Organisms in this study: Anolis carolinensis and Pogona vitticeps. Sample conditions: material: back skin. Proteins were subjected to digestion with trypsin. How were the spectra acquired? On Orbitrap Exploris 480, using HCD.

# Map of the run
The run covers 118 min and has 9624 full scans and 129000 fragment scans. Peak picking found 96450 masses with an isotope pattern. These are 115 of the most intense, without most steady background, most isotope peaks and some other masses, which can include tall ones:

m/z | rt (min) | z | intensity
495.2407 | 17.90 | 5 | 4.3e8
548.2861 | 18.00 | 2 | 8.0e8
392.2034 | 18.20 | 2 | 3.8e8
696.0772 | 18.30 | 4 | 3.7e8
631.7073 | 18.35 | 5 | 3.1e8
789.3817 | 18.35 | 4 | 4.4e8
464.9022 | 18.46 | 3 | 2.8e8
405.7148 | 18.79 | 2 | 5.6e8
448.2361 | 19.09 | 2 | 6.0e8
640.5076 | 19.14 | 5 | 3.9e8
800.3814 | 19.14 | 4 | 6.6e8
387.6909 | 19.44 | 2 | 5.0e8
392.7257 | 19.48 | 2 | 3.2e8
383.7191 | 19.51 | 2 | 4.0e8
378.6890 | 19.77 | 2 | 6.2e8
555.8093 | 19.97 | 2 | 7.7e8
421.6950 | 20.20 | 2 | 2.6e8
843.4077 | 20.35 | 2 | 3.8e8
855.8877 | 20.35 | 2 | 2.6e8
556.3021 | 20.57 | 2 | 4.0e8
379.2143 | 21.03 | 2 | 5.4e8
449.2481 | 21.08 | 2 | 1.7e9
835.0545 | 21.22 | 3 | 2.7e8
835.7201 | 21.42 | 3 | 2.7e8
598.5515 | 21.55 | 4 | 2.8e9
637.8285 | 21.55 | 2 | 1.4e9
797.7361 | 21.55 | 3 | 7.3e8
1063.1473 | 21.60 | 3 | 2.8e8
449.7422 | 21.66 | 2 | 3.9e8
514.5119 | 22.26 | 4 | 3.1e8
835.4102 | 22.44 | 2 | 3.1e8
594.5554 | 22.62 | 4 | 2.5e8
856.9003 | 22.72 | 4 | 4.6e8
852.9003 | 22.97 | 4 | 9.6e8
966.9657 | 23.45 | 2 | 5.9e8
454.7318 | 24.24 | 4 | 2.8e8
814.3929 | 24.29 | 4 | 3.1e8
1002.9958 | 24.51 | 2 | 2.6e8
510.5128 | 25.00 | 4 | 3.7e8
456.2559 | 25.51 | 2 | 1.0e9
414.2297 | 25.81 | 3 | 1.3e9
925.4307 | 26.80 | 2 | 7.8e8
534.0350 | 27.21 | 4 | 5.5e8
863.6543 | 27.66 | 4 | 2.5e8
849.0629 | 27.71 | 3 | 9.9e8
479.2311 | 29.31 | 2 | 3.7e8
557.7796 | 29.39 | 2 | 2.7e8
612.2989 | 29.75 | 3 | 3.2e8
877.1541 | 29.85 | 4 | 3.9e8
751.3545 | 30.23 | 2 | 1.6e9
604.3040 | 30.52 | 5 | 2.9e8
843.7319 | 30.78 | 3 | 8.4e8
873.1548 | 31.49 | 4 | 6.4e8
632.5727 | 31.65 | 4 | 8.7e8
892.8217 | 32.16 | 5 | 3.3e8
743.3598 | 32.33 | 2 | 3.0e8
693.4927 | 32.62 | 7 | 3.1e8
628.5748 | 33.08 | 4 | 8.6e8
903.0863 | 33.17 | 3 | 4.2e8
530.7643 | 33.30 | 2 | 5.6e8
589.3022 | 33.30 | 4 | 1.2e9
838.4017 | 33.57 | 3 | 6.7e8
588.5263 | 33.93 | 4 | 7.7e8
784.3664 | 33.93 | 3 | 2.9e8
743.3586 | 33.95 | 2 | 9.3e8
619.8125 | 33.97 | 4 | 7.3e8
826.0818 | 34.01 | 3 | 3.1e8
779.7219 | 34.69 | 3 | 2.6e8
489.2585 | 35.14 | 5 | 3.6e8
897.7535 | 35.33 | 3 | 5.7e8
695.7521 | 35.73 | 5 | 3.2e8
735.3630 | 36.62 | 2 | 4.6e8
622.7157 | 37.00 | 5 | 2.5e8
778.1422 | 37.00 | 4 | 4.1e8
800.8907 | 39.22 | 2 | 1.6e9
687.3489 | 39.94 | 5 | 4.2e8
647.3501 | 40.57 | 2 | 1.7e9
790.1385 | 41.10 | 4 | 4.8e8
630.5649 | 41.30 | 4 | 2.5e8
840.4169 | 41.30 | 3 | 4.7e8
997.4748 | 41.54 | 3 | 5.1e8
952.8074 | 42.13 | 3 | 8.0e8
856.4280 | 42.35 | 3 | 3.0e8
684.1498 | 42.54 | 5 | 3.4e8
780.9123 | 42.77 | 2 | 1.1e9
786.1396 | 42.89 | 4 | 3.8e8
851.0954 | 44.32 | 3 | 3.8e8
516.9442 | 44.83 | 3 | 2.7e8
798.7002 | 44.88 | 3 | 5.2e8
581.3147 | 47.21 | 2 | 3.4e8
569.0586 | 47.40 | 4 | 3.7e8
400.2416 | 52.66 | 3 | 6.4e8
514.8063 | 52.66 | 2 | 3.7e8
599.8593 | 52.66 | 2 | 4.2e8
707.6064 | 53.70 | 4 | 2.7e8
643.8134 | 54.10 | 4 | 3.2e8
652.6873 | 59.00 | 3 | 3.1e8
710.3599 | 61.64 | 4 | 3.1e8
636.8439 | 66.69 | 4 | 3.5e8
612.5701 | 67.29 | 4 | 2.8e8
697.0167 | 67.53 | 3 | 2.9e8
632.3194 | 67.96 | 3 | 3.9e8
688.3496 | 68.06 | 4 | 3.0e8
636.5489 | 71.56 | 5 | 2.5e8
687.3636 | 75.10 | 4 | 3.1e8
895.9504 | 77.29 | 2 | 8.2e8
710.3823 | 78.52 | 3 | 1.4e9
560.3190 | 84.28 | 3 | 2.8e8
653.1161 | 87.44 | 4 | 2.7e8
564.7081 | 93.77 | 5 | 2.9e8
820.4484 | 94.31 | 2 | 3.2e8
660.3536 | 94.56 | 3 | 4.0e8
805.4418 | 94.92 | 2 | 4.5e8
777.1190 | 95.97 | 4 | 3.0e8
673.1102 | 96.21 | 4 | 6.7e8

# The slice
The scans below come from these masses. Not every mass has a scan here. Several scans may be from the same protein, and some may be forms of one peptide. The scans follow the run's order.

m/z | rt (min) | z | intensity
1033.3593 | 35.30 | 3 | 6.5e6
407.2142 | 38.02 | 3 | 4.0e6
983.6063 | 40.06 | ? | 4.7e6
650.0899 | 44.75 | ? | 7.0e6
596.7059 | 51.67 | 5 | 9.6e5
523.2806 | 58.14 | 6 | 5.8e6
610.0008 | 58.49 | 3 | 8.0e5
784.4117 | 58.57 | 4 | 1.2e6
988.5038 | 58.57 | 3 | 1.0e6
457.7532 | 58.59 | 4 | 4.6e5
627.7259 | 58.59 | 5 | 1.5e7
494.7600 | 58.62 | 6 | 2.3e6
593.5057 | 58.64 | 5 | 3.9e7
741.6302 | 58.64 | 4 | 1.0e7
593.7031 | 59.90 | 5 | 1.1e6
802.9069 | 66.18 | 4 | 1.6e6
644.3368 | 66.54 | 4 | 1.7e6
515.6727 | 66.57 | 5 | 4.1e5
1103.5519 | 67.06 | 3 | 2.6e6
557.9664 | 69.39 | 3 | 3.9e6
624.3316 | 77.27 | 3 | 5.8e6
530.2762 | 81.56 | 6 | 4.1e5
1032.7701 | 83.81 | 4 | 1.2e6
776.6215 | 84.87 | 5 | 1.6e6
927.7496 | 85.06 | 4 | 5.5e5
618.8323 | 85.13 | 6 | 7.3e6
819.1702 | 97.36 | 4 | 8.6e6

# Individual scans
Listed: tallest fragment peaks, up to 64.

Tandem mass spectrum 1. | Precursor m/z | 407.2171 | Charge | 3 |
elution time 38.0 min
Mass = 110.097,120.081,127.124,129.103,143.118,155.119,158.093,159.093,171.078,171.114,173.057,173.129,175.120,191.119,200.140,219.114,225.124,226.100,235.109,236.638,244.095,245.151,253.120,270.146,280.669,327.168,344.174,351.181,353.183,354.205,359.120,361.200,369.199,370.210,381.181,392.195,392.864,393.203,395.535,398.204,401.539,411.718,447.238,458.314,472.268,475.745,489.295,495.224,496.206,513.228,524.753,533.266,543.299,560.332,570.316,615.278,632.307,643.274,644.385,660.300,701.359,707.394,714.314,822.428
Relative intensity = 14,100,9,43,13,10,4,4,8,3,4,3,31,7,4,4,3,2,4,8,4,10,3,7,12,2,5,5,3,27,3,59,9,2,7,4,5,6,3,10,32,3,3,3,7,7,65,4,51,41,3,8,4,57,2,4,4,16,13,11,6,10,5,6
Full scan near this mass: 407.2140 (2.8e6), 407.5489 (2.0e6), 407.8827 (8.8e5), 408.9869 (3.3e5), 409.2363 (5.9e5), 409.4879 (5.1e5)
Assigned peaks:
  175.12 y1
  361.20 y2
  489.30 y3
  245.15 y3(2+)
  560.33 y4
  280.67 y4(2+)
  707.39 y5
  354.21 y5(2+)
  822.43 y6
  411.72 y6(2+)
  447.24 y7(2+)
  475.75 y8(2+)
  533.27 y9(2+)
  155.12 b1
  270.15 b2
  327.17 b3
  398.20 b4
  513.23 b5
  660.30 b6
  158.09 y1-17
  344.17 y2-17
  472.27 y3-17
  236.64 y3-17(2+)
  524.75 y9-17(2+)
  253.12 b2-17
  381.18 b4-17
  495.22 b5-18
  496.21 b5-17
  643.27 b6-17
  714.31 b7-17
  127.12 a1
  370.21 a4
  632.31 a6
  401.54 p-17(3+)
  173.06 int(DG)
  191.12 int(FA-28)
  200.14 int(AK)
  219.11 int(FA)
  244.10 int(DGA)
  359.12 int(DGAD)
  120.08 imm F
  159.09 imm W
Possible sequences:
* (+26.02)-KDGADFAKWR - very likely, 90%

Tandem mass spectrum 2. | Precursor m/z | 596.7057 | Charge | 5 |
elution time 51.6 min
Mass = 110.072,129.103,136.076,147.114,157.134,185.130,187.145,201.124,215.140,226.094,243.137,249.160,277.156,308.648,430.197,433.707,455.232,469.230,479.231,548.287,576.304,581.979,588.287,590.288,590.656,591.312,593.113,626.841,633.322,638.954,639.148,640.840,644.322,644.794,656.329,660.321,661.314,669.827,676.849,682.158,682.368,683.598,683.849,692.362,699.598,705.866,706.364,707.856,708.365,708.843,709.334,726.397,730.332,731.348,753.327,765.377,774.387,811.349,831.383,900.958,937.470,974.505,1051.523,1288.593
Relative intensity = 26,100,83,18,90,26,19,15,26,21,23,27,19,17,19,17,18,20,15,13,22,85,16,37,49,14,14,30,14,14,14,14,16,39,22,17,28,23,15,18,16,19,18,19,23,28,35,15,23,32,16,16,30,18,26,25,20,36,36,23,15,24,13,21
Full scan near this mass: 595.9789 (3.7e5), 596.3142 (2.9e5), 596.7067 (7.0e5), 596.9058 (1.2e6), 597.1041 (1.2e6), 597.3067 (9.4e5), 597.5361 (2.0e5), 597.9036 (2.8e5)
Assigned peaks:
  147.11 y1
  479.23 y4
  308.65 y5(2+)
  730.33 y7
  831.38 y8
  1288.59 y12
  644.79 y12(2+)
  430.20 y12(3+)
  708.84 y13(2+)
  765.38 y14(2+)
  548.29 y15(3+)
  581.98 y16(3+)
  900.96 y17(2+)
  185.13 b2
  661.31 b6
  774.39 b7
  937.47 b8
  469.23 b8(2+)
  590.29 b10(2+)
  129.10 y1-18
  660.32 b12-18(2+)
  157.13 a2
  187.15 int(TL-28)
  201.12 int(LS)
  215.14 int(TL)
  243.14 int(LE)
  249.16 int(IY-28)
  277.16 int(IY)
  110.07 imm H
  136.08 imm Y
Possible sequences:
* ALSDHHIYLEGTLLKPNM(+15.99)VTGGHAC(+57.02)TK - near certain, 99%

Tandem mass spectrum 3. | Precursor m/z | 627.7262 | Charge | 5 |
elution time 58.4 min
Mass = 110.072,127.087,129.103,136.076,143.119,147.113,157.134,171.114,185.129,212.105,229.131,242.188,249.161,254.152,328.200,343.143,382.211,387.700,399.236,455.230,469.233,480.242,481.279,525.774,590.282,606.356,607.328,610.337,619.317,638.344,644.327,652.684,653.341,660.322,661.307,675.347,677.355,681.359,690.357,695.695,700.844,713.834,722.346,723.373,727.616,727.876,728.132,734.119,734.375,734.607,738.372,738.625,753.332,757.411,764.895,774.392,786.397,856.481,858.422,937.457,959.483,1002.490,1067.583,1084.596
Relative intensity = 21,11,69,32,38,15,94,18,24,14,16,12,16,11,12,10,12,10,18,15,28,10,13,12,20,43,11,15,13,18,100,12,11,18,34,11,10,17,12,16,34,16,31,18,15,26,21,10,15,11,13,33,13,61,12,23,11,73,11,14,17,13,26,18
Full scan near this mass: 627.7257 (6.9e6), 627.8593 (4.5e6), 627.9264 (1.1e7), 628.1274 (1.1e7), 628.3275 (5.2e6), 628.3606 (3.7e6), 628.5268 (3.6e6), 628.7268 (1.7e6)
Assigned peaks: no ion series assigned
Possible sequences: no peptide assigned

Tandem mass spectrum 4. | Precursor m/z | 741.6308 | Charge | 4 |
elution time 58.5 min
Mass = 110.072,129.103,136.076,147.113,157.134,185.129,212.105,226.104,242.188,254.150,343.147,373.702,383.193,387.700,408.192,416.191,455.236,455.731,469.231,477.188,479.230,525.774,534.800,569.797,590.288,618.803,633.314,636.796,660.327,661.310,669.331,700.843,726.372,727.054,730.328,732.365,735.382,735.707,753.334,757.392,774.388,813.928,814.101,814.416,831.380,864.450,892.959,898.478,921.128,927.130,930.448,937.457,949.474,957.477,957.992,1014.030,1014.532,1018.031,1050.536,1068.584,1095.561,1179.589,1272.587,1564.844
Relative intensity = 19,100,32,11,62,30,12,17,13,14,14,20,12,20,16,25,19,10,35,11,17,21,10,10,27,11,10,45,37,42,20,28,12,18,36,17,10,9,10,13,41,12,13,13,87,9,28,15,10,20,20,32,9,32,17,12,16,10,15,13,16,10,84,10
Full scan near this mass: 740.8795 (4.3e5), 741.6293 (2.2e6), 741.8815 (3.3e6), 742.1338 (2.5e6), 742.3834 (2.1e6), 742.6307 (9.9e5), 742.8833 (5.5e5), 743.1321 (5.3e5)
Compared with scan 2, this peptide measures about 16.00 Da lighter. Recurring here: scan 2's b7, b8, b8(2+), b10(2+), y1, y4, y7 and y8. Shifted by that mass, divided by the ion's charge: scan 2's y12 to 1272.59, y12(2+) to 636.80, y13(2+) to 700.84, y14(2+) to 757.39, y17(2+) to 892.96.
Assigned peaks:
  147.11 y1
  408.19 y3
  479.23 y4
  730.33 y7
  831.38 y8
  416.19 y8(2+)
  930.45 y9
  1272.59 y12
  636.80 y12(2+)
  700.84 y13(2+)
  757.39 y14(2+)
  813.93 y15(2+)
  864.45 y16(2+)
  892.96 y17(2+)
  957.48 y18(2+)
  1014.03 y19(2+)
  1095.56 y20(2+)
  814.10 y22(3+)
  927.13 y25(3+)
  185.13 b2
  661.31 b6
  774.39 b7
  387.70 b7(2+)
  937.46 b8
  469.23 b8(2+)
  1050.54 b9
  525.77 b9(2+)
  1179.59 b10
  590.29 b10(2+)
  618.80 b11(2+)
  669.33 b12(2+)
  129.10 y1-18
  254.15 b3-18
  660.33 b12-18(2+)
  157.13 a2
  633.31 a6
  212.11 int(PN)
  242.19 int(LK)
  477.19 int(SDHH)
  110.07 imm H
  136.08 imm Y
  1014.53 y19(2+) 13C
Possible sequences:
* ALSDHHIYLEGTLLKPNMVTGGHAC(+57.02)TK - near certain, 99%

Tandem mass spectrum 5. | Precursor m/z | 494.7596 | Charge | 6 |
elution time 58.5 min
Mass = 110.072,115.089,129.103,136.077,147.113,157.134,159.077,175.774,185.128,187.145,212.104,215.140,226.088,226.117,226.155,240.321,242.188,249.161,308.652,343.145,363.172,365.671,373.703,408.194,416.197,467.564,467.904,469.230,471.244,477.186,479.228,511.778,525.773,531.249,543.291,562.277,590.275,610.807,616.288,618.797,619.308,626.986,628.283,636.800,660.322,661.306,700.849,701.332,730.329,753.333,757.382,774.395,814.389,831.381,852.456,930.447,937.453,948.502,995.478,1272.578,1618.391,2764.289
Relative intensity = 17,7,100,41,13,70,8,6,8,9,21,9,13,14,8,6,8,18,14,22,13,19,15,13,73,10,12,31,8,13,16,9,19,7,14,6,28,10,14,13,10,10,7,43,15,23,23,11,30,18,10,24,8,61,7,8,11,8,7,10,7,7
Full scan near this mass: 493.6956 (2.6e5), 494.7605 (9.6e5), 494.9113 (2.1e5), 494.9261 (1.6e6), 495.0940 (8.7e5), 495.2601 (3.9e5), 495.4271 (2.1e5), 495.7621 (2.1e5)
Same neutral mass as scan 4, at another charge and at about the same time. Shared peaks include that scan's y7, y8, y8(2+), y9, y12, y12(2+), y13(2+) and y14(2+).
Assigned peaks:
  147.11 y1
  408.19 y3
  479.23 y4
  616.29 y5
  308.65 y5(2+)
  730.33 y7
  365.67 y7(2+)
  831.38 y8
  416.20 y8(2+)
  930.45 y9
  531.25 y10(2+)
  1272.58 y12
  636.80 y12(2+)
  700.85 y13(2+)
  467.56 y13(3+)
  757.38 y14(2+)
  185.13 b2
  661.31 b6
  774.40 b7
  937.45 b8
  469.23 b8(2+)
  525.77 b9(2+)
  618.80 b11(2+)
  129.10 y1-18
  628.28 y12-17(2+)
  660.32 b12-18(2+)
  157.13 a2
  159.08 int(GT)
  187.15 int(TL-28)
  212.10 int(PN)
  215.14 int(TL)
  226.16 int(KP)
  242.19 int(LK)
  343.15 int(PNM)
  477.19 int(SDHH)
  110.07 imm H
  136.08 imm Y
Possible sequences:
* ALSDHHIYLEGTLLKPNMVTGGHAC(+57.02)TK - very likely, 90%

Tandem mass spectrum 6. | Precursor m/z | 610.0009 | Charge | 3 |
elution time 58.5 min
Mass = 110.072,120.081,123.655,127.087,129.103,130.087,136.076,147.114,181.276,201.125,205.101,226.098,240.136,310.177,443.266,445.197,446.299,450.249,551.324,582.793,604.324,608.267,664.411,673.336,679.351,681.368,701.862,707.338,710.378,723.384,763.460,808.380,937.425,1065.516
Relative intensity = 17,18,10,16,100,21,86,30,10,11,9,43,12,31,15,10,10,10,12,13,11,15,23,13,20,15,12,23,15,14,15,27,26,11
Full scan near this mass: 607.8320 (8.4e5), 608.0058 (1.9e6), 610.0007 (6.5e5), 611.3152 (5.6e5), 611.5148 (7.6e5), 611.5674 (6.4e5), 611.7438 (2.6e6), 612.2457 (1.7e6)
Assigned peaks:
  147.11 y1
  310.18 y2
  551.32 y5
  664.41 y6
  763.46 y7
  445.20 b3
  608.27 b4
  707.34 b5
  808.38 b6
  937.43 b7
  1065.52 b8
  582.79 b9(2+)
  710.38 b12(2+)
  129.10 y1-18
  130.09 y1-17
  701.86 b12-17(2+)
  604.32 p-17(3+)
  201.13 int(VT)
  136.08 imm Y
Possible sequences:
* RC(+57.02)QYVTEKVLAAVYK - near certain, 99%

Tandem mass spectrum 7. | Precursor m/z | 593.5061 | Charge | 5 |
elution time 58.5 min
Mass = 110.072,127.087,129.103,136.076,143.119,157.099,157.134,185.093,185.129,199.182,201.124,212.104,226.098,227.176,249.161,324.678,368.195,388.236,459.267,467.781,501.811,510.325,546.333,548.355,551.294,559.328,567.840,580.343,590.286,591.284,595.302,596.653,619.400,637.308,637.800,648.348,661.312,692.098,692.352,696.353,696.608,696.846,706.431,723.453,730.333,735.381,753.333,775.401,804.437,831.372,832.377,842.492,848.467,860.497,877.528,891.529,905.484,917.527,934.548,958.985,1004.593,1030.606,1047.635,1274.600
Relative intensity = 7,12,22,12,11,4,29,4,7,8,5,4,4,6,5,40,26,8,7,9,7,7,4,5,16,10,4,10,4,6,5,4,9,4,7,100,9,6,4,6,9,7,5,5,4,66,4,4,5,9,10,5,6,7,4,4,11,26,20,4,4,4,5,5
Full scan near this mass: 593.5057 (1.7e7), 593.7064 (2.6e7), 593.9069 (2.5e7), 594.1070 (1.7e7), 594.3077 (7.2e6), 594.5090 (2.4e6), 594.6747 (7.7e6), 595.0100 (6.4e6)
Same neutral mass as scan 4, at another charge and at about the same time. The peaks in common include scan 4's b2, b6, b10(2+), y7 and y8.
Assigned peaks:
  730.33 y7
  831.37 y8
  185.13 b2
  661.31 b6
  590.29 b10(2+)
  129.10 y1-18
  157.13 a2
  110.07 imm H
  136.08 imm Y
Possible sequences:
* ALSDHHIYLEGTLLKPNMVTGGHAC(+57.02)TK - toss-up, 60%

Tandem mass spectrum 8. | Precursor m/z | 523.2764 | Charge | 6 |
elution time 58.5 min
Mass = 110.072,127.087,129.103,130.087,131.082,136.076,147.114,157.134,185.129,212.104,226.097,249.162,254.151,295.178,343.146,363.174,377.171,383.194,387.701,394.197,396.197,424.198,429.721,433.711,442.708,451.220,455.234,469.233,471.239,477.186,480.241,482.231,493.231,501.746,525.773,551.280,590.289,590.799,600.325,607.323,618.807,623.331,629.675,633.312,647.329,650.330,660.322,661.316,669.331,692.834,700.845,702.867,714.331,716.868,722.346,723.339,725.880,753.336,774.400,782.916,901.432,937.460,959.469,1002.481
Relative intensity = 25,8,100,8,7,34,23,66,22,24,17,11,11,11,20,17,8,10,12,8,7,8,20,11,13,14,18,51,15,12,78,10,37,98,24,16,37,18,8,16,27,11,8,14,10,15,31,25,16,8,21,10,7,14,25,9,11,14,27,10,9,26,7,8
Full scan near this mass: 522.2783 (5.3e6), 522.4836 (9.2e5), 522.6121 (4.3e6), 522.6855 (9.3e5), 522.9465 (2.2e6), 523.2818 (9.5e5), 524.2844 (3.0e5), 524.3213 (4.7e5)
Relative to scan 5, the neutral mass is about 171.10 Da heavier. Shared peaks include that scan's b2, b6, b7, b8, b8(2+), b9(2+), b11(2+) and y1. Shifted by that mass, divided by the ion's charge: scan 5's y4 to 650.33 (y5 here), y5(2+) to 394.20 (y6(2+) here), y7 to 901.43 (y8 here), y7(2+) to 451.22 (y8(2+) here), y8 to 1002.48 (y9 here).
Assigned peaks:
  147.11 y1
  650.33 y5
  394.20 y6(2+)
  901.43 y8
  451.22 y8(2+)
  1002.48 y9
  501.75 y9(2+)
  551.28 y10(2+)
  722.35 y13(2+)
  185.13 b2
  661.32 b6
  774.40 b7
  387.70 b7(2+)
  937.46 b8
  469.23 b8(2+)
  525.77 b9(2+)
  590.29 b10(2+)
  618.81 b11(2+)
  669.33 b12(2+)
  725.88 b13(2+)
  129.10 y1-18
  130.09 y1-17
  633.31 y5-17
  442.71 y8-17(2+)
  493.23 y9-17(2+)
  254.15 b3-18
  660.32 b12-18(2+)
  716.87 b13-18(2+)
  157.13 a2
  212.10 int(PN)
  343.15 int(PNM)
  471.24 int(KPNM)
  477.19 int(SDHH)
  110.07 imm H
  136.08 imm Y
Possible sequences:
* ALSDHHIYLEGTLLKPNMVTGGHAC(+57.02)TK(+43.01)K - likely, 80%

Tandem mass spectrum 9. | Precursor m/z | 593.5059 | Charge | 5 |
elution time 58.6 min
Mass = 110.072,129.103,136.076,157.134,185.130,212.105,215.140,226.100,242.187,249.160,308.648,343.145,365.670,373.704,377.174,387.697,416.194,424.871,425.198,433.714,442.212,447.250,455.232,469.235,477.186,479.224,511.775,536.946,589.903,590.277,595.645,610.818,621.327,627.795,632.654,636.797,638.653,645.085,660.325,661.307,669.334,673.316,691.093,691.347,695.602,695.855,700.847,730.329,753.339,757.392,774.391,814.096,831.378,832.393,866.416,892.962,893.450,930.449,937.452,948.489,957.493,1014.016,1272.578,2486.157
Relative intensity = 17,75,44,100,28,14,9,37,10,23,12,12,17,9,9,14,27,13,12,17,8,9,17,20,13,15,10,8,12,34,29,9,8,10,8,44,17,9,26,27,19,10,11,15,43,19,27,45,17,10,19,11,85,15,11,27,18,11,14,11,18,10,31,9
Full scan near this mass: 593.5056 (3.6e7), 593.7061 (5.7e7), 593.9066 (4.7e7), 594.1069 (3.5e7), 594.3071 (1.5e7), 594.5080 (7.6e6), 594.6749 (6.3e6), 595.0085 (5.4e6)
The same neutral mass as scan 4, at another charge and at about the same time. The peaks in common include that scan's y12, y12(2+), y13(2+), y14(2+), y17(2+), y18(2+), y19(2+) and y22(3+).
Assigned peaks:
  479.22 y4
  308.65 y5(2+)
  673.32 y6
  730.33 y7
  365.67 y7(2+)
  831.38 y8
  416.19 y8(2+)
  930.45 y9
  1272.58 y12
  636.80 y12(2+)
  424.87 y12(3+)
  700.85 y13(2+)
  757.39 y14(2+)
  892.96 y17(2+)
  595.65 y17(3+)
  957.49 y18(2+)
  638.65 y18(3+)
  1014.02 y19(2+)
  814.10 y22(3+)
  185.13 b2
  661.31 b6
  774.39 b7
  387.70 b7(2+)
  937.45 b8
  469.24 b8(2+)
  669.33 b12(2+)
  129.10 y1-18
  627.80 y12-18(2+)
  948.49 y18-18(2+)
  660.33 b12-18(2+)
  157.13 a2
  589.90 p-18(5+)
  212.11 int(PN)
  215.14 int(TL)
  242.19 int(LK)
  343.15 int(PNM)
  442.21 int(PNMV)
  477.19 int(SDHH)
  110.07 imm H
  136.08 imm Y
Possible sequences:
* ALSDHHIYLEGTLLKPNMVTGGHAC(+57.02)TK - near certain, 99%

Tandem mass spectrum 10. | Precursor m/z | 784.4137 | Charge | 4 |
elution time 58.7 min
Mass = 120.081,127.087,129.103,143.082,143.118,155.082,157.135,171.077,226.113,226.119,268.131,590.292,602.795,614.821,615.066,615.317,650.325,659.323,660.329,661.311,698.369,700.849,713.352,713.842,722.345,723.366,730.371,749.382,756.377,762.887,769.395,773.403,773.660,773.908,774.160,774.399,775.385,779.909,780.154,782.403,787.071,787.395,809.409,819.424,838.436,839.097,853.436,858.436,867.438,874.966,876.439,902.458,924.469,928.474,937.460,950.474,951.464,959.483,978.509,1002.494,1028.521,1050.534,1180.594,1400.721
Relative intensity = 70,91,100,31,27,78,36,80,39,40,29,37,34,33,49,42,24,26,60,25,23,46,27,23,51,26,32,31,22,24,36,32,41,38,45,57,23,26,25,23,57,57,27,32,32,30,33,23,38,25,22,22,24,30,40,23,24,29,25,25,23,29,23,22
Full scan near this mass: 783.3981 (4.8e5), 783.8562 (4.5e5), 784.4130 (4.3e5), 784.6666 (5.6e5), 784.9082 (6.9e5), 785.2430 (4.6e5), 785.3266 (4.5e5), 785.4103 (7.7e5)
Assigned peaks:
  650.33 y5
  787.40 y6
  1002.49 y9
  722.35 y13(2+)
  978.51 y18(2+)
  661.31 b6
  774.40 b7
  937.46 b8
  1050.53 b9
  590.29 b10(2+)
  782.40 b14(2+)
  129.10 y1-18
  713.35 y13-18(2+)
  713.84 y13-17(2+)
  756.38 b7-18
  660.33 b12-18(2+)
  773.40 b14-18(2+)
  157.14 a2
  779.91 p-18(4+)
  780.15 p-17(4+)
  773.91 b14-18(2+) 13C
Possible sequences:
* ALSDHHIYLEGTLLKPNMVTGGHAC(+57.02)TK(+43.01)K - long shot, 35%

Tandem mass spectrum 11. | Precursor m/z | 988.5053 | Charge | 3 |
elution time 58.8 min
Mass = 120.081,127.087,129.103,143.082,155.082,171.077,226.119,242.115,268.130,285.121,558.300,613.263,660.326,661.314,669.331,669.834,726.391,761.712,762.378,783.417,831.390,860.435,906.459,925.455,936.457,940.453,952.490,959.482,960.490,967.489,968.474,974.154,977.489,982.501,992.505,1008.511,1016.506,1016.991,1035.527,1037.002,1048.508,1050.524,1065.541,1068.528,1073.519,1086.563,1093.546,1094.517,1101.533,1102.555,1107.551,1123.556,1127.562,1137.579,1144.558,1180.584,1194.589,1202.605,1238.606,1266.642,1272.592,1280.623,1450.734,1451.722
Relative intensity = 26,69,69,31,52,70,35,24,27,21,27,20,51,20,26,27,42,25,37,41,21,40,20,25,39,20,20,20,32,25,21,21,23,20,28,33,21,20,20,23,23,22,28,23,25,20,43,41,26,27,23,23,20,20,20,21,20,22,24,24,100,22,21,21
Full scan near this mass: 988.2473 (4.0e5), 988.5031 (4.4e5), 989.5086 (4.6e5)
Same neutral mass as scan 4, in a different charge state and at about the same time. The peaks in common include scan 4's b6, b9, b12(2+), y8 and y12.
Assigned peaks:
  831.39 y8
  1272.59 y12
  661.31 b6
  1050.52 b9
  669.33 b12(2+)
  1450.73 b13
  129.10 y1-18
  1086.56 y20-18(2+)
  1280.62 y23-17(2+)
  660.33 b12-18(2+)
  1008.51 b18-18(2+)
  1137.58 b21-17(2+)
  982.50 p-18(3+)
  669.83 b12(2+) 13C
Possible sequences:
* ALSDHHIYLEGTLLKPNMVTGGHAC(+57.02)TK - toss-up, 60%

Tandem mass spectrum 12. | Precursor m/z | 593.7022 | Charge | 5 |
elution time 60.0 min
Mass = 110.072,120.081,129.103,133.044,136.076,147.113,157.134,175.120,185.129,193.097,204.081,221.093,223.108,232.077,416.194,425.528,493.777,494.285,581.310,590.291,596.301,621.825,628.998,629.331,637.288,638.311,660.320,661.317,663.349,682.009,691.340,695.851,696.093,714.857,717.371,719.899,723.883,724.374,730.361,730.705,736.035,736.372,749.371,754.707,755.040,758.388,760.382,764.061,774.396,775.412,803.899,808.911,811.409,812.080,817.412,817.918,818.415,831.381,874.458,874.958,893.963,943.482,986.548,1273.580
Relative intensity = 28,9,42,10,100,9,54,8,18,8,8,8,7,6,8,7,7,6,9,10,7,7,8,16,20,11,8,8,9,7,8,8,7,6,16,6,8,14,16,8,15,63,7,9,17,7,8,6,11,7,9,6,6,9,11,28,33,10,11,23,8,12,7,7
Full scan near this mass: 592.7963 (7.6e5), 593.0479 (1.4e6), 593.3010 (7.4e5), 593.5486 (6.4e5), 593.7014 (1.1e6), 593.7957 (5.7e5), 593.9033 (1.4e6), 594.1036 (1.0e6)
Compared with scan 5, the neutral mass is about 0.96 Da heavier. Shared peaks include scan 5's b2, b6, b7, y1, y8 and y8(2+). Moved by the same mass, divided by the ion's charge: scan 5's y12(2+) to 637.29.
Assigned peaks:
  147.11 y1
  831.38 y8
  416.19 y8(2+)
  1273.58 y12
  637.29 y12(2+)
  185.13 b2
  661.32 b6
  774.40 b7
  590.29 b10(2+)
  129.10 y1-18
  749.37 y14-17(2+)
  660.32 b12-18(2+)
  157.13 a2
  110.07 imm H
  133.04 imm C(cam)
  136.08 imm Y
Possible sequences:
* ALSDHHIYLEGTLLKPN(+0.98)MVTGGHAC(+57.02)TK - likely, 80%

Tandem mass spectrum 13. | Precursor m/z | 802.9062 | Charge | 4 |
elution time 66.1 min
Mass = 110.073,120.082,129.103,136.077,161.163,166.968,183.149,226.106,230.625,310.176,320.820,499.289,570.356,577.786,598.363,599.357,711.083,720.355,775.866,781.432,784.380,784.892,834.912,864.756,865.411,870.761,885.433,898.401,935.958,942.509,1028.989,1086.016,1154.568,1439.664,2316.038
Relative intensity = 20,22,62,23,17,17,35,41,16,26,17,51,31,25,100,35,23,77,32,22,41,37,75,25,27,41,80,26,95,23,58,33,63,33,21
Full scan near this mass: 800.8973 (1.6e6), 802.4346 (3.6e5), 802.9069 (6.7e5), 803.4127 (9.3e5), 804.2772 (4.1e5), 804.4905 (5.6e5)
Assigned peaks:
  310.18 y2
  1154.57 y10
  577.79 y10(2+)
  720.36 y13(2+)
  784.38 y14(2+)
  834.91 y15(2+)
  935.96 y17(2+)
  1028.99 y19(2+)
  499.29 b5
  598.36 b6
  129.10 y1-18
  775.87 y14-17(2+)
  136.08 imm Y
Possible sequences:
* VDKGVVPLAGTDGETTTQGLDGLSERCAQYK - very likely, 90%

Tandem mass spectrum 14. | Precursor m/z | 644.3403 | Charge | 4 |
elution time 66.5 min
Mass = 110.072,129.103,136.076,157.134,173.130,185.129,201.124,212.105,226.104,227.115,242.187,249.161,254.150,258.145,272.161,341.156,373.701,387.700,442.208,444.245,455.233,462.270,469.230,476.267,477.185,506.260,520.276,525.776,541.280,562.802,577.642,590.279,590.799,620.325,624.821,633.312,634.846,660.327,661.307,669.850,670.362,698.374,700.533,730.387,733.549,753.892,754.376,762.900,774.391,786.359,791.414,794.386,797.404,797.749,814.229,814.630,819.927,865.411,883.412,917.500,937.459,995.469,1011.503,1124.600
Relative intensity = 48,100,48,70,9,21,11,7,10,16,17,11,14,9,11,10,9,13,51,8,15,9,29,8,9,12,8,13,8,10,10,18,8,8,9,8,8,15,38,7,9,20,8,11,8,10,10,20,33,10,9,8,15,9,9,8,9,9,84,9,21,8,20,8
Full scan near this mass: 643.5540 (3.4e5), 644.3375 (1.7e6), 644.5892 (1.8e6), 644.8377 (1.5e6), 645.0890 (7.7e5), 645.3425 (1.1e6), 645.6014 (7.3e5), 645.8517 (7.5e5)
Relative to scan 9, this peptide measures about 389.16 Da lighter. Shared peaks include that scan's b2, b6, b7, b7(2+), b8 and b8(2+). Shifted by that mass, divided by the ion's charge: that scan's y8 to 442.21 (y5 here), y9 to 541.28 (y6 here), y12 to 883.41 (y9 here), y13(2+) to 506.26 (y10(2+) here), y14(2+) to 562.80 (y11(2+) here).
Assigned peaks:
  227.12 y2
  341.16 y4
  442.21 y5
  541.28 y6
  786.36 y8
  883.41 y9
  1011.50 y10
  506.26 y10(2+)
  1124.60 y11
  562.80 y11(2+)
  698.37 y14(2+)
  762.90 y15(2+)
  797.40 y22(3+)
  185.13 b2
  272.16 b3
  661.31 b6
  774.39 b7
  387.70 b7(2+)
  937.46 b8
  469.23 b8(2+)
  525.78 b9(2+)
  865.41 y9-18
  753.89 y15-18(2+)
  754.38 y15-17(2+)
  254.15 b3-18
  660.33 b12-18(2+)
  157.13 a2
  633.31 a6
  173.13 int(LS-28)
  201.12 int(LS)
  212.11 int(PN)
  242.19 int(LK)
  258.15 int(VTG)
  477.19 int(SDHH)
  110.07 imm H
  136.08 imm Y
Possible sequences:
* ALSDHHIYLEGTLLKPNMVTGGHA - near certain, 99%

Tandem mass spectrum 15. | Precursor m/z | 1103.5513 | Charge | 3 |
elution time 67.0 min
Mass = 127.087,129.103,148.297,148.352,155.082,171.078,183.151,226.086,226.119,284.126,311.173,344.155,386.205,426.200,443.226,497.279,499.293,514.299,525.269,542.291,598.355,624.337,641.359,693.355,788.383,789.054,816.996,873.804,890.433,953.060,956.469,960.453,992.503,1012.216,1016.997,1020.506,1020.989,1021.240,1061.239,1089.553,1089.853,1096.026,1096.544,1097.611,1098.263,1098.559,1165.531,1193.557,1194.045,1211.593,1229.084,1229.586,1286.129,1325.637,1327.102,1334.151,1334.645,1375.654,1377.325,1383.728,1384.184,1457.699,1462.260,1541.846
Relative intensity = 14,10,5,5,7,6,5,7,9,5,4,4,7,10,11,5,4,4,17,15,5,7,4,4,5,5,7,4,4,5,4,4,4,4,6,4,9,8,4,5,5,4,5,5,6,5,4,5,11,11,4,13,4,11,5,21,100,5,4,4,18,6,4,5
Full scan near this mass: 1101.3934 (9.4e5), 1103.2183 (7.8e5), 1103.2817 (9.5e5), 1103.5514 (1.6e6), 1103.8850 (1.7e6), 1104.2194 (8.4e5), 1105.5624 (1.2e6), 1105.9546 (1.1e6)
Assigned peaks:
  1211.59 y10
  1165.53 y21(2+)
  1194.05 y22(2+)
  1334.65 y25(2+)
  1384.18 y26(2+)
  386.21 b3
  443.23 b4
  542.29 b5
  641.36 b6
  129.10 y1-18
  1193.56 y10-18
  1325.64 y25-18(2+)
  1375.65 y26-17(2+)
  426.20 b4-17
  525.27 b5-17
  624.34 b6-17
  514.30 a5
  344.16 int(DK(+43.01)G)
Possible sequences:
* VDK(+43.01)GVVPLAGTDGETTTQGLDGLSERC(+57.02)AQYK - long shot, 30%
* (+43.01)-VDKGVVPLAGTDGETTTQGLDGLSERC(+57.02)AQYK - long shot, 5%

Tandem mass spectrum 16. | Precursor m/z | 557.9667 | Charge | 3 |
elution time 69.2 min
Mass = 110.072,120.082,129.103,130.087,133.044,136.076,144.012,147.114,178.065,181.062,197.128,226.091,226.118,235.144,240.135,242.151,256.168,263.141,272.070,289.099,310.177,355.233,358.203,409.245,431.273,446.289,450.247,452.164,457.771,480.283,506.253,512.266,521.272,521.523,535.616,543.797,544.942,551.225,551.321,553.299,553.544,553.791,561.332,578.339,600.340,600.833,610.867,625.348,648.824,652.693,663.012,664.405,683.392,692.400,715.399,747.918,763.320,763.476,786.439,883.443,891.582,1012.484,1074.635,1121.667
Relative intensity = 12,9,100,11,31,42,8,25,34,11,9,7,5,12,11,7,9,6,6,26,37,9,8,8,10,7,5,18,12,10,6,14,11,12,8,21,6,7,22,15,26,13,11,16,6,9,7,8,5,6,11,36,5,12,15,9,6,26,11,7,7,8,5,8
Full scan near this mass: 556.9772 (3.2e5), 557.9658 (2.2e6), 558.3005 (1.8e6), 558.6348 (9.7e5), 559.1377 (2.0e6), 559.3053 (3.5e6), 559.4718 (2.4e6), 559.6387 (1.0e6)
Compared with scan 6, the neutral mass is about 156.10 Da lighter. Shared peaks include scan 6's y1, y2, y5, y6 and y7. Moved by the same mass: that scan's b3 to 289.10 (b2 here), b4 to 452.16 (b3 here), b5 to 551.23 (b4 here).
Assigned peaks:
  147.11 y1
  310.18 y2
  409.25 y3
  480.28 y4
  551.32 y5
  664.41 y6
  763.48 y7
  891.58 y8
  446.29 y8(2+)
  1121.67 y10
  561.33 y10(2+)
  610.87 y11(2+)
  692.40 y12(2+)
  289.10 b2
  452.16 b3
  551.23 b4
  129.10 y1-18
  130.09 y1-17
  683.39 y12-18(2+)
  747.92 y13-17(2+)
  272.07 b2-17
  763.32 b6-18
  133.04 a1
  235.14 int(YV-28)
  242.15 int(AAV)
  256.17 int(LAA)
  263.14 int(YV)
  355.23 int(VLAA)
  136.08 imm Y
Possible sequences:
* C(+57.02)QYVTEKVLAAVYK - near certain, 99%

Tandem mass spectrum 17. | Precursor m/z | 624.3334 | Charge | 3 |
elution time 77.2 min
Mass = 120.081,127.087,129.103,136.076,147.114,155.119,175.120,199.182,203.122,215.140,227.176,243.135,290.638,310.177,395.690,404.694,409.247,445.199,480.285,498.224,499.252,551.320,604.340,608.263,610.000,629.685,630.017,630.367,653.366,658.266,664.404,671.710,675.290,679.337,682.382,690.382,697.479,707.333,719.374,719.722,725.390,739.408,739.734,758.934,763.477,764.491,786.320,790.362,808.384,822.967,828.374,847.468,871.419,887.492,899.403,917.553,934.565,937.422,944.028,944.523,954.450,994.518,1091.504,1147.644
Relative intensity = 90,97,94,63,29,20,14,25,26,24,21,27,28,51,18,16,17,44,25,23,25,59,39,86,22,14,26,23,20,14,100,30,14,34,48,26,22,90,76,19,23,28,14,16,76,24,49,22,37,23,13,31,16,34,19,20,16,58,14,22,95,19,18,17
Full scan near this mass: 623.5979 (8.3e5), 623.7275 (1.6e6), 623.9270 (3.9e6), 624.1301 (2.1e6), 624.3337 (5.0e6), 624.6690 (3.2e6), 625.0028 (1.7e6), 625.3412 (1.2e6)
Against scan 6, the neutral mass is about 43.00 Da heavier. The peaks in common include that scan's b5, b6, b7, y1, y2, y5, y6 and y7.
Assigned peaks:
  147.11 y1
  310.18 y2
  409.25 y3
  480.29 y4
  551.32 y5
  664.40 y6
  763.48 y7
  934.57 y8
  445.20 b3
  608.26 b4
  707.33 b5
  808.38 b6
  404.69 b6(2+)
  937.42 b7
  129.10 y1-18
  917.55 y8-17
  1147.64 y10-17
  790.36 b6-18
  395.69 b6-18(2+)
  1091.50 b8-17
  679.34 a5
  136.08 imm Y
Possible sequences:
* RC(+57.02)QYVTEK(+43.01)VLAAVYK - very likely, 90%

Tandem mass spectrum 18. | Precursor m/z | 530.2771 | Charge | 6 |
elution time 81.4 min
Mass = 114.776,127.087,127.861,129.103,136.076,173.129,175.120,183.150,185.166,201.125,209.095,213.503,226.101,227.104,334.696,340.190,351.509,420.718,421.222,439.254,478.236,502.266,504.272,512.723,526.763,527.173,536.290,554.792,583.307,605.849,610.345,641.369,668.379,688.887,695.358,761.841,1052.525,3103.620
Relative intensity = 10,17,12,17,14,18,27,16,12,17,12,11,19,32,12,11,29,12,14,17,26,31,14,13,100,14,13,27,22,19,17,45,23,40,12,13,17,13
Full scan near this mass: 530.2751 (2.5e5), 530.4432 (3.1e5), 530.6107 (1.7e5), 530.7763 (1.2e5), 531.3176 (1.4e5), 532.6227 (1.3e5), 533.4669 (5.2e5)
Assigned peaks:
  175.12 y1
  668.38 y5
  334.70 y5(2+)
  420.72 y7(2+)
  478.24 y8(2+)
  1052.53 y9
  526.76 y9(2+)
  351.51 y9(3+)
  583.31 y10(2+)
  502.27 y13(3+)
  695.36 y12-18(2+)
  173.13 int(SI-28)
  201.13 int(SI)
  209.10 int(EP-18)
  227.10 int(EP)
  340.19 int(PEI)
  439.25 int(PIVE)
  136.08 imm Y
Possible sequences:
* YASIC(+57.02)QQNGIVPIVEPEILPDGDHDLKR - very likely, 90%

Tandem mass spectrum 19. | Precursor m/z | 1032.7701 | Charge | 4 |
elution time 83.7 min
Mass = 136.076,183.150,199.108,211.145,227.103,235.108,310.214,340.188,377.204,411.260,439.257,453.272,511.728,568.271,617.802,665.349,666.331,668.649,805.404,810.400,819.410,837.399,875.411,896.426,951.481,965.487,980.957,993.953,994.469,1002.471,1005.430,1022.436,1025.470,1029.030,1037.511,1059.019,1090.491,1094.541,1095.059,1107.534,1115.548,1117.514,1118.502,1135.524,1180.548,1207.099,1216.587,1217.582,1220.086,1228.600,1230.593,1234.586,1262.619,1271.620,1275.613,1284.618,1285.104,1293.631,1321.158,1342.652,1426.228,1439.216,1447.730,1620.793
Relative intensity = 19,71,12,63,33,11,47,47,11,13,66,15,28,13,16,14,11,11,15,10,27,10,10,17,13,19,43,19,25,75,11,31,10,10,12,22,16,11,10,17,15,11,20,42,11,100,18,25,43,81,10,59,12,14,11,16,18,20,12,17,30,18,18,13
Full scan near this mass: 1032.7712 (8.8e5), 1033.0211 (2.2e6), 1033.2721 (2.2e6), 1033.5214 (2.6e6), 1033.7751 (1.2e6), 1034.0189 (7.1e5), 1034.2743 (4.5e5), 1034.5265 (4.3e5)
Assigned peaks:
  377.20 y3
  810.40 y12(2+)
  896.43 y14(2+)
  1002.47 y16(2+)
  668.65 y16(3+)
  1059.02 y17(2+)
  1115.55 y18(2+)
  1228.60 y20(2+)
  819.41 y20(3+)
  1342.65 y22(2+)
  1447.73 y24(2+)
  965.49 y24(3+)
  235.11 b2
  1022.44 b9
  1135.52 b10
  1234.59 b11
  993.95 y16-17(2+)
  1220.09 y20-17(2+)
  1284.62 y21-17(2+)
  1439.22 y24-17(2+)
  1117.51 b10-18
  1118.50 b10-17
  1216.59 b11-18
  1217.58 b11-17
  1107.53 a10
  183.15 int(PI-28)
  199.11 int(EP-28)
  211.15 int(PI)
  227.10 int(EP)
  310.21 int(IVP)
  340.19 int(PEI)
  439.26 int(PIVE)
  453.27 int(PEIL)
  665.35 int(PIVEPE)
  136.08 imm Y
Possible sequences:
* YASIC(+57.02)QQNGIVPIVEPEILPDGDHDLK(+43.01)RC(+57.02)QYVTEK - long shot, 35%

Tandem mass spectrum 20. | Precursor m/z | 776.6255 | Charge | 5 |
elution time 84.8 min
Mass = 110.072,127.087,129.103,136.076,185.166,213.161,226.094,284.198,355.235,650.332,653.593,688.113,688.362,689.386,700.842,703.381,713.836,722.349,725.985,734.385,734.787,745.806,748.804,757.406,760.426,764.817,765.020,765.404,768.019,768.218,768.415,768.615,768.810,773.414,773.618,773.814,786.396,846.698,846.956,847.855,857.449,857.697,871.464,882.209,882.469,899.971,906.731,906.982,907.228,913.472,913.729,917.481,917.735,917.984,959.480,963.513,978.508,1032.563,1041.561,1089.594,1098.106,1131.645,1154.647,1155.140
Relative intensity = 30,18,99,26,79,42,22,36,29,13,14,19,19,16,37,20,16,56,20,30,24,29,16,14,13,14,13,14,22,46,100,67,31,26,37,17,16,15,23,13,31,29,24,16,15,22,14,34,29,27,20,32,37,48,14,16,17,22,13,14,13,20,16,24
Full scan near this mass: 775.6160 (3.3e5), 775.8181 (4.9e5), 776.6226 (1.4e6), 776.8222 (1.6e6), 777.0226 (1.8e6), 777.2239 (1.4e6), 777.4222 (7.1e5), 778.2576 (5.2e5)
Assigned peaks:
  650.33 y5
  722.35 y13(2+)
  786.40 y14(2+)
  978.51 y18(2+)
  213.16 b2
  284.20 b3
  355.24 b4
  1131.65 b11
  703.38 b13(2+)
  1041.56 b19(2+)
  1098.11 b20(2+)
  1154.65 b21(2+)
  129.10 y1-18
  713.84 y13-17(2+)
  1032.56 b19-18(2+)
  1089.59 b20-17(2+)
  185.17 a2
  110.07 imm H
  136.08 imm Y
  1155.14 b21(2+) 13C
Possible sequences:
* VLAAVYKALSDHHIYLEGTLLKPNMVTGGHAC(+57.02)TK(+43.01)K - long shot, 15%
* VLAAVYKALSDHHIYLEGTLLK(+43.01)PNMVTGGHAC(+57.02)TKK - long shot, 15%

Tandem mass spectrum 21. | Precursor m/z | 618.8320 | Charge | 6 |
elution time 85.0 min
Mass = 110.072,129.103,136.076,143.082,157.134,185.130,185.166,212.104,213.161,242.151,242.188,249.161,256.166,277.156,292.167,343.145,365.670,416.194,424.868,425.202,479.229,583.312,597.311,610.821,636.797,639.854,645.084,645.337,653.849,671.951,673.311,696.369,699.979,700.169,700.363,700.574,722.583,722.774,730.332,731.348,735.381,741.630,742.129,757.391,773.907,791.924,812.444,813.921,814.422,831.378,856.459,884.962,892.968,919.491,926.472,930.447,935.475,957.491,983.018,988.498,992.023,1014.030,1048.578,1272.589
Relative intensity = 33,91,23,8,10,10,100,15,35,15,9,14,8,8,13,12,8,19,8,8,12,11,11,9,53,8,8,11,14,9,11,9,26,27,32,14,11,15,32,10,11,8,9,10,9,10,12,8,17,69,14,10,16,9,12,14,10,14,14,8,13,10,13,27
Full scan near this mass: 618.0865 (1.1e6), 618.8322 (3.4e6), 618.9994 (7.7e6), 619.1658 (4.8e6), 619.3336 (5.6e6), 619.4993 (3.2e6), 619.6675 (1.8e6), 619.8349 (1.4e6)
Compared with scan 5, the neutral mass is about 744.43 Da heavier. Shared peaks include that scan's y7, y7(2+), y8, y8(2+), y9, y12, y12(2+) and y14(2+).
Assigned peaks:
  479.23 y4
  673.31 y6
  730.33 y7
  365.67 y7(2+)
  831.38 y8
  416.19 y8(2+)
  930.45 y9
  1272.59 y12
  636.80 y12(2+)
  424.87 y12(3+)
  757.39 y14(2+)
  892.97 y17(2+)
  957.49 y18(2+)
  1014.03 y19(2+)
  988.50 y27(3+)
  213.16 b2
  129.10 y1-18
  185.17 a2
  143.08 int(AA)
  157.13 int(LA-28)
  185.13 int(LA)
  212.10 int(PN)
  242.15 int(AAV)
  242.19 int(LK)
  249.16 int(IY-28)
  256.17 int(LAA)
  277.16 int(IY)
  292.17 int(YK)
  343.15 int(PNM)
  110.07 imm H
  136.08 imm Y
  425.20 y12(3+) 13C
Possible sequences:
* VLAAVYKALSDHHIYLEGTLLKPNMVTGGHAC(+57.02)TK - very likely, 90%

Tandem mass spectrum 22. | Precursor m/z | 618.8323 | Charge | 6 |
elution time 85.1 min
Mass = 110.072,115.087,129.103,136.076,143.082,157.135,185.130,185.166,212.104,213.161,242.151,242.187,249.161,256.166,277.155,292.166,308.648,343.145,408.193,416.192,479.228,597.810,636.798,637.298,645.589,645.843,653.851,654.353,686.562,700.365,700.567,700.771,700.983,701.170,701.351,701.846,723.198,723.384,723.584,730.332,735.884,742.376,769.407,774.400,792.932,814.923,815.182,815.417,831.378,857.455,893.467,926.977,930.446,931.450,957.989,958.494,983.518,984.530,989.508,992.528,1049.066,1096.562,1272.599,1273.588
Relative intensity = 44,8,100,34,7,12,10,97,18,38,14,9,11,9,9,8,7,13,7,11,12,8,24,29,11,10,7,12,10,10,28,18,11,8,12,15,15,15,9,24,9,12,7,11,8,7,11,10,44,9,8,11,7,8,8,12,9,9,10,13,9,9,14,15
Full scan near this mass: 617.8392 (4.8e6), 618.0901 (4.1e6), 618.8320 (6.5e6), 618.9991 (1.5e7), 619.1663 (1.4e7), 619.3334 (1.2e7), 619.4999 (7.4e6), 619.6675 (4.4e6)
The same precursor as scan 21 and at about the same time. Shared peaks include that scan's b2, y4, y7, y8, y8(2+), y9, y12 and y12(2+).
Assigned peaks:
  408.19 y3
  479.23 y4
  308.65 y5(2+)
  730.33 y7
  831.38 y8
  416.19 y8(2+)
  930.45 y9
  1272.60 y12
  636.80 y12(2+)
  213.16 b2
  129.10 y1-18
  185.17 a2
  242.15 int(AAV)
  256.17 int(LAA)
  343.15 int(PNM)
  110.07 imm H
  136.08 imm Y
  637.30 y12(2+) 13C
Possible sequences:
* VLAAVYKALSDHHIYLEGTLLKPNMVTGGHAC(+57.02)TK - toss-up, 60%

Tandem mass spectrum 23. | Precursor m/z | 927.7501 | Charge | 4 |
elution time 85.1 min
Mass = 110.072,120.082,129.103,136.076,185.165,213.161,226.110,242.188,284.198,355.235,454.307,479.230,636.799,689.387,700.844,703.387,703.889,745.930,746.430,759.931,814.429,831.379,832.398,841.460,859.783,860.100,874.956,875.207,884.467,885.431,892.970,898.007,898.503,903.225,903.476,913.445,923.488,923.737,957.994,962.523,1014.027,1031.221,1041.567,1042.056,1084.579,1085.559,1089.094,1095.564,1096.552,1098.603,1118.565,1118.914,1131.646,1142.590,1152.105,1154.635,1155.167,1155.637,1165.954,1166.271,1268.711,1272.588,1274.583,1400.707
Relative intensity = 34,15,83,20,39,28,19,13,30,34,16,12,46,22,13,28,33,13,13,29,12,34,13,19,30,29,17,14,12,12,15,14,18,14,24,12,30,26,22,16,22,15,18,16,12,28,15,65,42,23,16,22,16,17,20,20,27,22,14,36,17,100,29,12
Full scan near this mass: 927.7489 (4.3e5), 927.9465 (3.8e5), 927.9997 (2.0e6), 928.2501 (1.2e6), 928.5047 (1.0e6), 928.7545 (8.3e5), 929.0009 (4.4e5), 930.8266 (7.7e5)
The same neutral mass as scan 21, in a different charge state and at about the same time. Recurring here: that scan's b2, y4, y8, y12, y12(2+), y17(2+) and y19(2+).
Assigned peaks:
  479.23 y4
  831.38 y8
  1272.59 y12
  636.80 y12(2+)
  1400.71 y13
  700.84 y13(2+)
  892.97 y17(2+)
  1014.03 y19(2+)
  1095.56 y20(2+)
  1152.11 y21(2+)
  859.78 y23(3+)
  1031.22 y28(3+)
  1085.56 y29(3+)
  1118.57 y30(3+)
  1165.95 y32(3+)
  213.16 b2
  284.20 b3
  355.24 b4
  454.31 b5
  1131.65 b11
  1268.71 b12
  703.39 b13(2+)
  759.93 b14(2+)
  841.46 b15(2+)
  898.01 b16(2+)
  962.52 b17(2+)
  1041.57 b19(2+)
  1154.64 b21(2+)
  129.10 y1-18
  884.47 y17-17(2+)
  1089.09 b20-18(2+)
  185.17 a2
  923.49 p-17(4+)
  242.19 int(LK)
  110.07 imm H
  136.08 imm Y
  703.89 b13(2+) 13C
  898.50 b16(2+) 13C
  923.74 p-17(4+) 13C
Possible sequences:
* VLAAVYKALSDHHIYLEGTLLKPNMVTGGHAC(+57.02)TK - very likely, 90%

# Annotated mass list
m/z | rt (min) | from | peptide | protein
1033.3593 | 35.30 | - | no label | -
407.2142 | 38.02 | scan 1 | (+26.02)-KDGADFAKWR | ALDOA
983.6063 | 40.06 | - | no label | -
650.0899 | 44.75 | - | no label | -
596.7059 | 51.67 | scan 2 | ALSDHHIYLEGTLLKPNM(+15.99)VTGGHAC(+57.02)TK | ALDOA
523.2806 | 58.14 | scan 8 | ALSDHHIYLEGTLLKPNMVTGGHAC(+57.02)TK(+43.01)K (uncertain) | ALDOA, if the peptide is right
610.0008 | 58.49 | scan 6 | RC(+57.02)QYVTEKVLAAVYK | ALDOA
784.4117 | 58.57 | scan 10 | ALSDHHIYLEGTLLKPNMVTGGHAC(+57.02)TK(+43.01)K (only a guess) | ALDOA, if the peptide is right
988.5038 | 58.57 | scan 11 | ALSDHHIYLEGTLLKPNMVTGGHAC(+57.02)TK (uncertain) | ALDOA, if the peptide is right
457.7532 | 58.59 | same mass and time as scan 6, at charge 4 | RC(+57.02)QYVTEKVLAAVYK | ALDOA
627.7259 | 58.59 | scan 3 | no label | -
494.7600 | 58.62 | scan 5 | ALSDHHIYLEGTLLKPNMVTGGHAC(+57.02)TK | ALDOA
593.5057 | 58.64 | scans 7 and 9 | ALSDHHIYLEGTLLKPNMVTGGHAC(+57.02)TK | ALDOA
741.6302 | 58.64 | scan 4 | ALSDHHIYLEGTLLKPNMVTGGHAC(+57.02)TK | ALDOA
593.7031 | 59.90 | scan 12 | ALSDHHIYLEGTLLKPN(+0.98)MVTGGHAC(+57.02)TK (uncertain) | ALDOA, if the peptide is right
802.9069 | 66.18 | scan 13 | VDKGVVPLAGTDGETTTQGLDGLSERCAQYK | ALDOA (or a close relative)
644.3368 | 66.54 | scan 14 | ALSDHHIYLEGTLLKPNMVTGGHA | ALDOA
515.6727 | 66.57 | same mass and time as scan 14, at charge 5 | ALSDHHIYLEGTLLKPNMVTGGHA | ALDOA
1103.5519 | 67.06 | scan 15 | VDK(+43.01)GVVPLAGTDGETTTQGLDGLSERC(+57.02)AQYK (only a guess) | ALDOA (or a close relative), if the peptide is right
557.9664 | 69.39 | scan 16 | C(+57.02)QYVTEKVLAAVYK | ALDOA
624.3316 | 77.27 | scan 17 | RC(+57.02)QYVTEK(+43.01)VLAAVYK | ALDOA
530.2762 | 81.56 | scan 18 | YASIC(+57.02)QQNGIVPIVEPEILPDGDHDLKR | ALDOA
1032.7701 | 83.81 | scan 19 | YASIC(+57.02)QQNGIVPIVEPEILPDGDHDLK(+43.01)RC(+57.02)QYVTEK (only a guess) | ALDOA, if the peptide is right
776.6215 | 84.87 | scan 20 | VLAAVYKALSDHHIYLEGTLLKPNMVTGGHAC(+57.02)TK(+43.01)K (only a guess) | ALDOA, if the peptide is right
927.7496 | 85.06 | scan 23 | VLAAVYKALSDHHIYLEGTLLKPNMVTGGHAC(+57.02)TK | ALDOA
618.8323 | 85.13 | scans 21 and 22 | VLAAVYKALSDHHIYLEGTLLKPNMVTGGHAC(+57.02)TK | ALDOA
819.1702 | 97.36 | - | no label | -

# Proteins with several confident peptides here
- Scans 1, 2, 4, 5, 6, 9, 13, 14, 16, 17, 18, 21 and 23: 8 peptides of Fructose-bisphosphate aldolase (ALDOA, A0A6J0U140). These scans cover residues 109-149 and 174-242 of its 364 residues. 1 of the peptides could also come from a close relative. Scans 7, 8, 10, 11, 12, 15, 19, 20 and 22 may belong here too.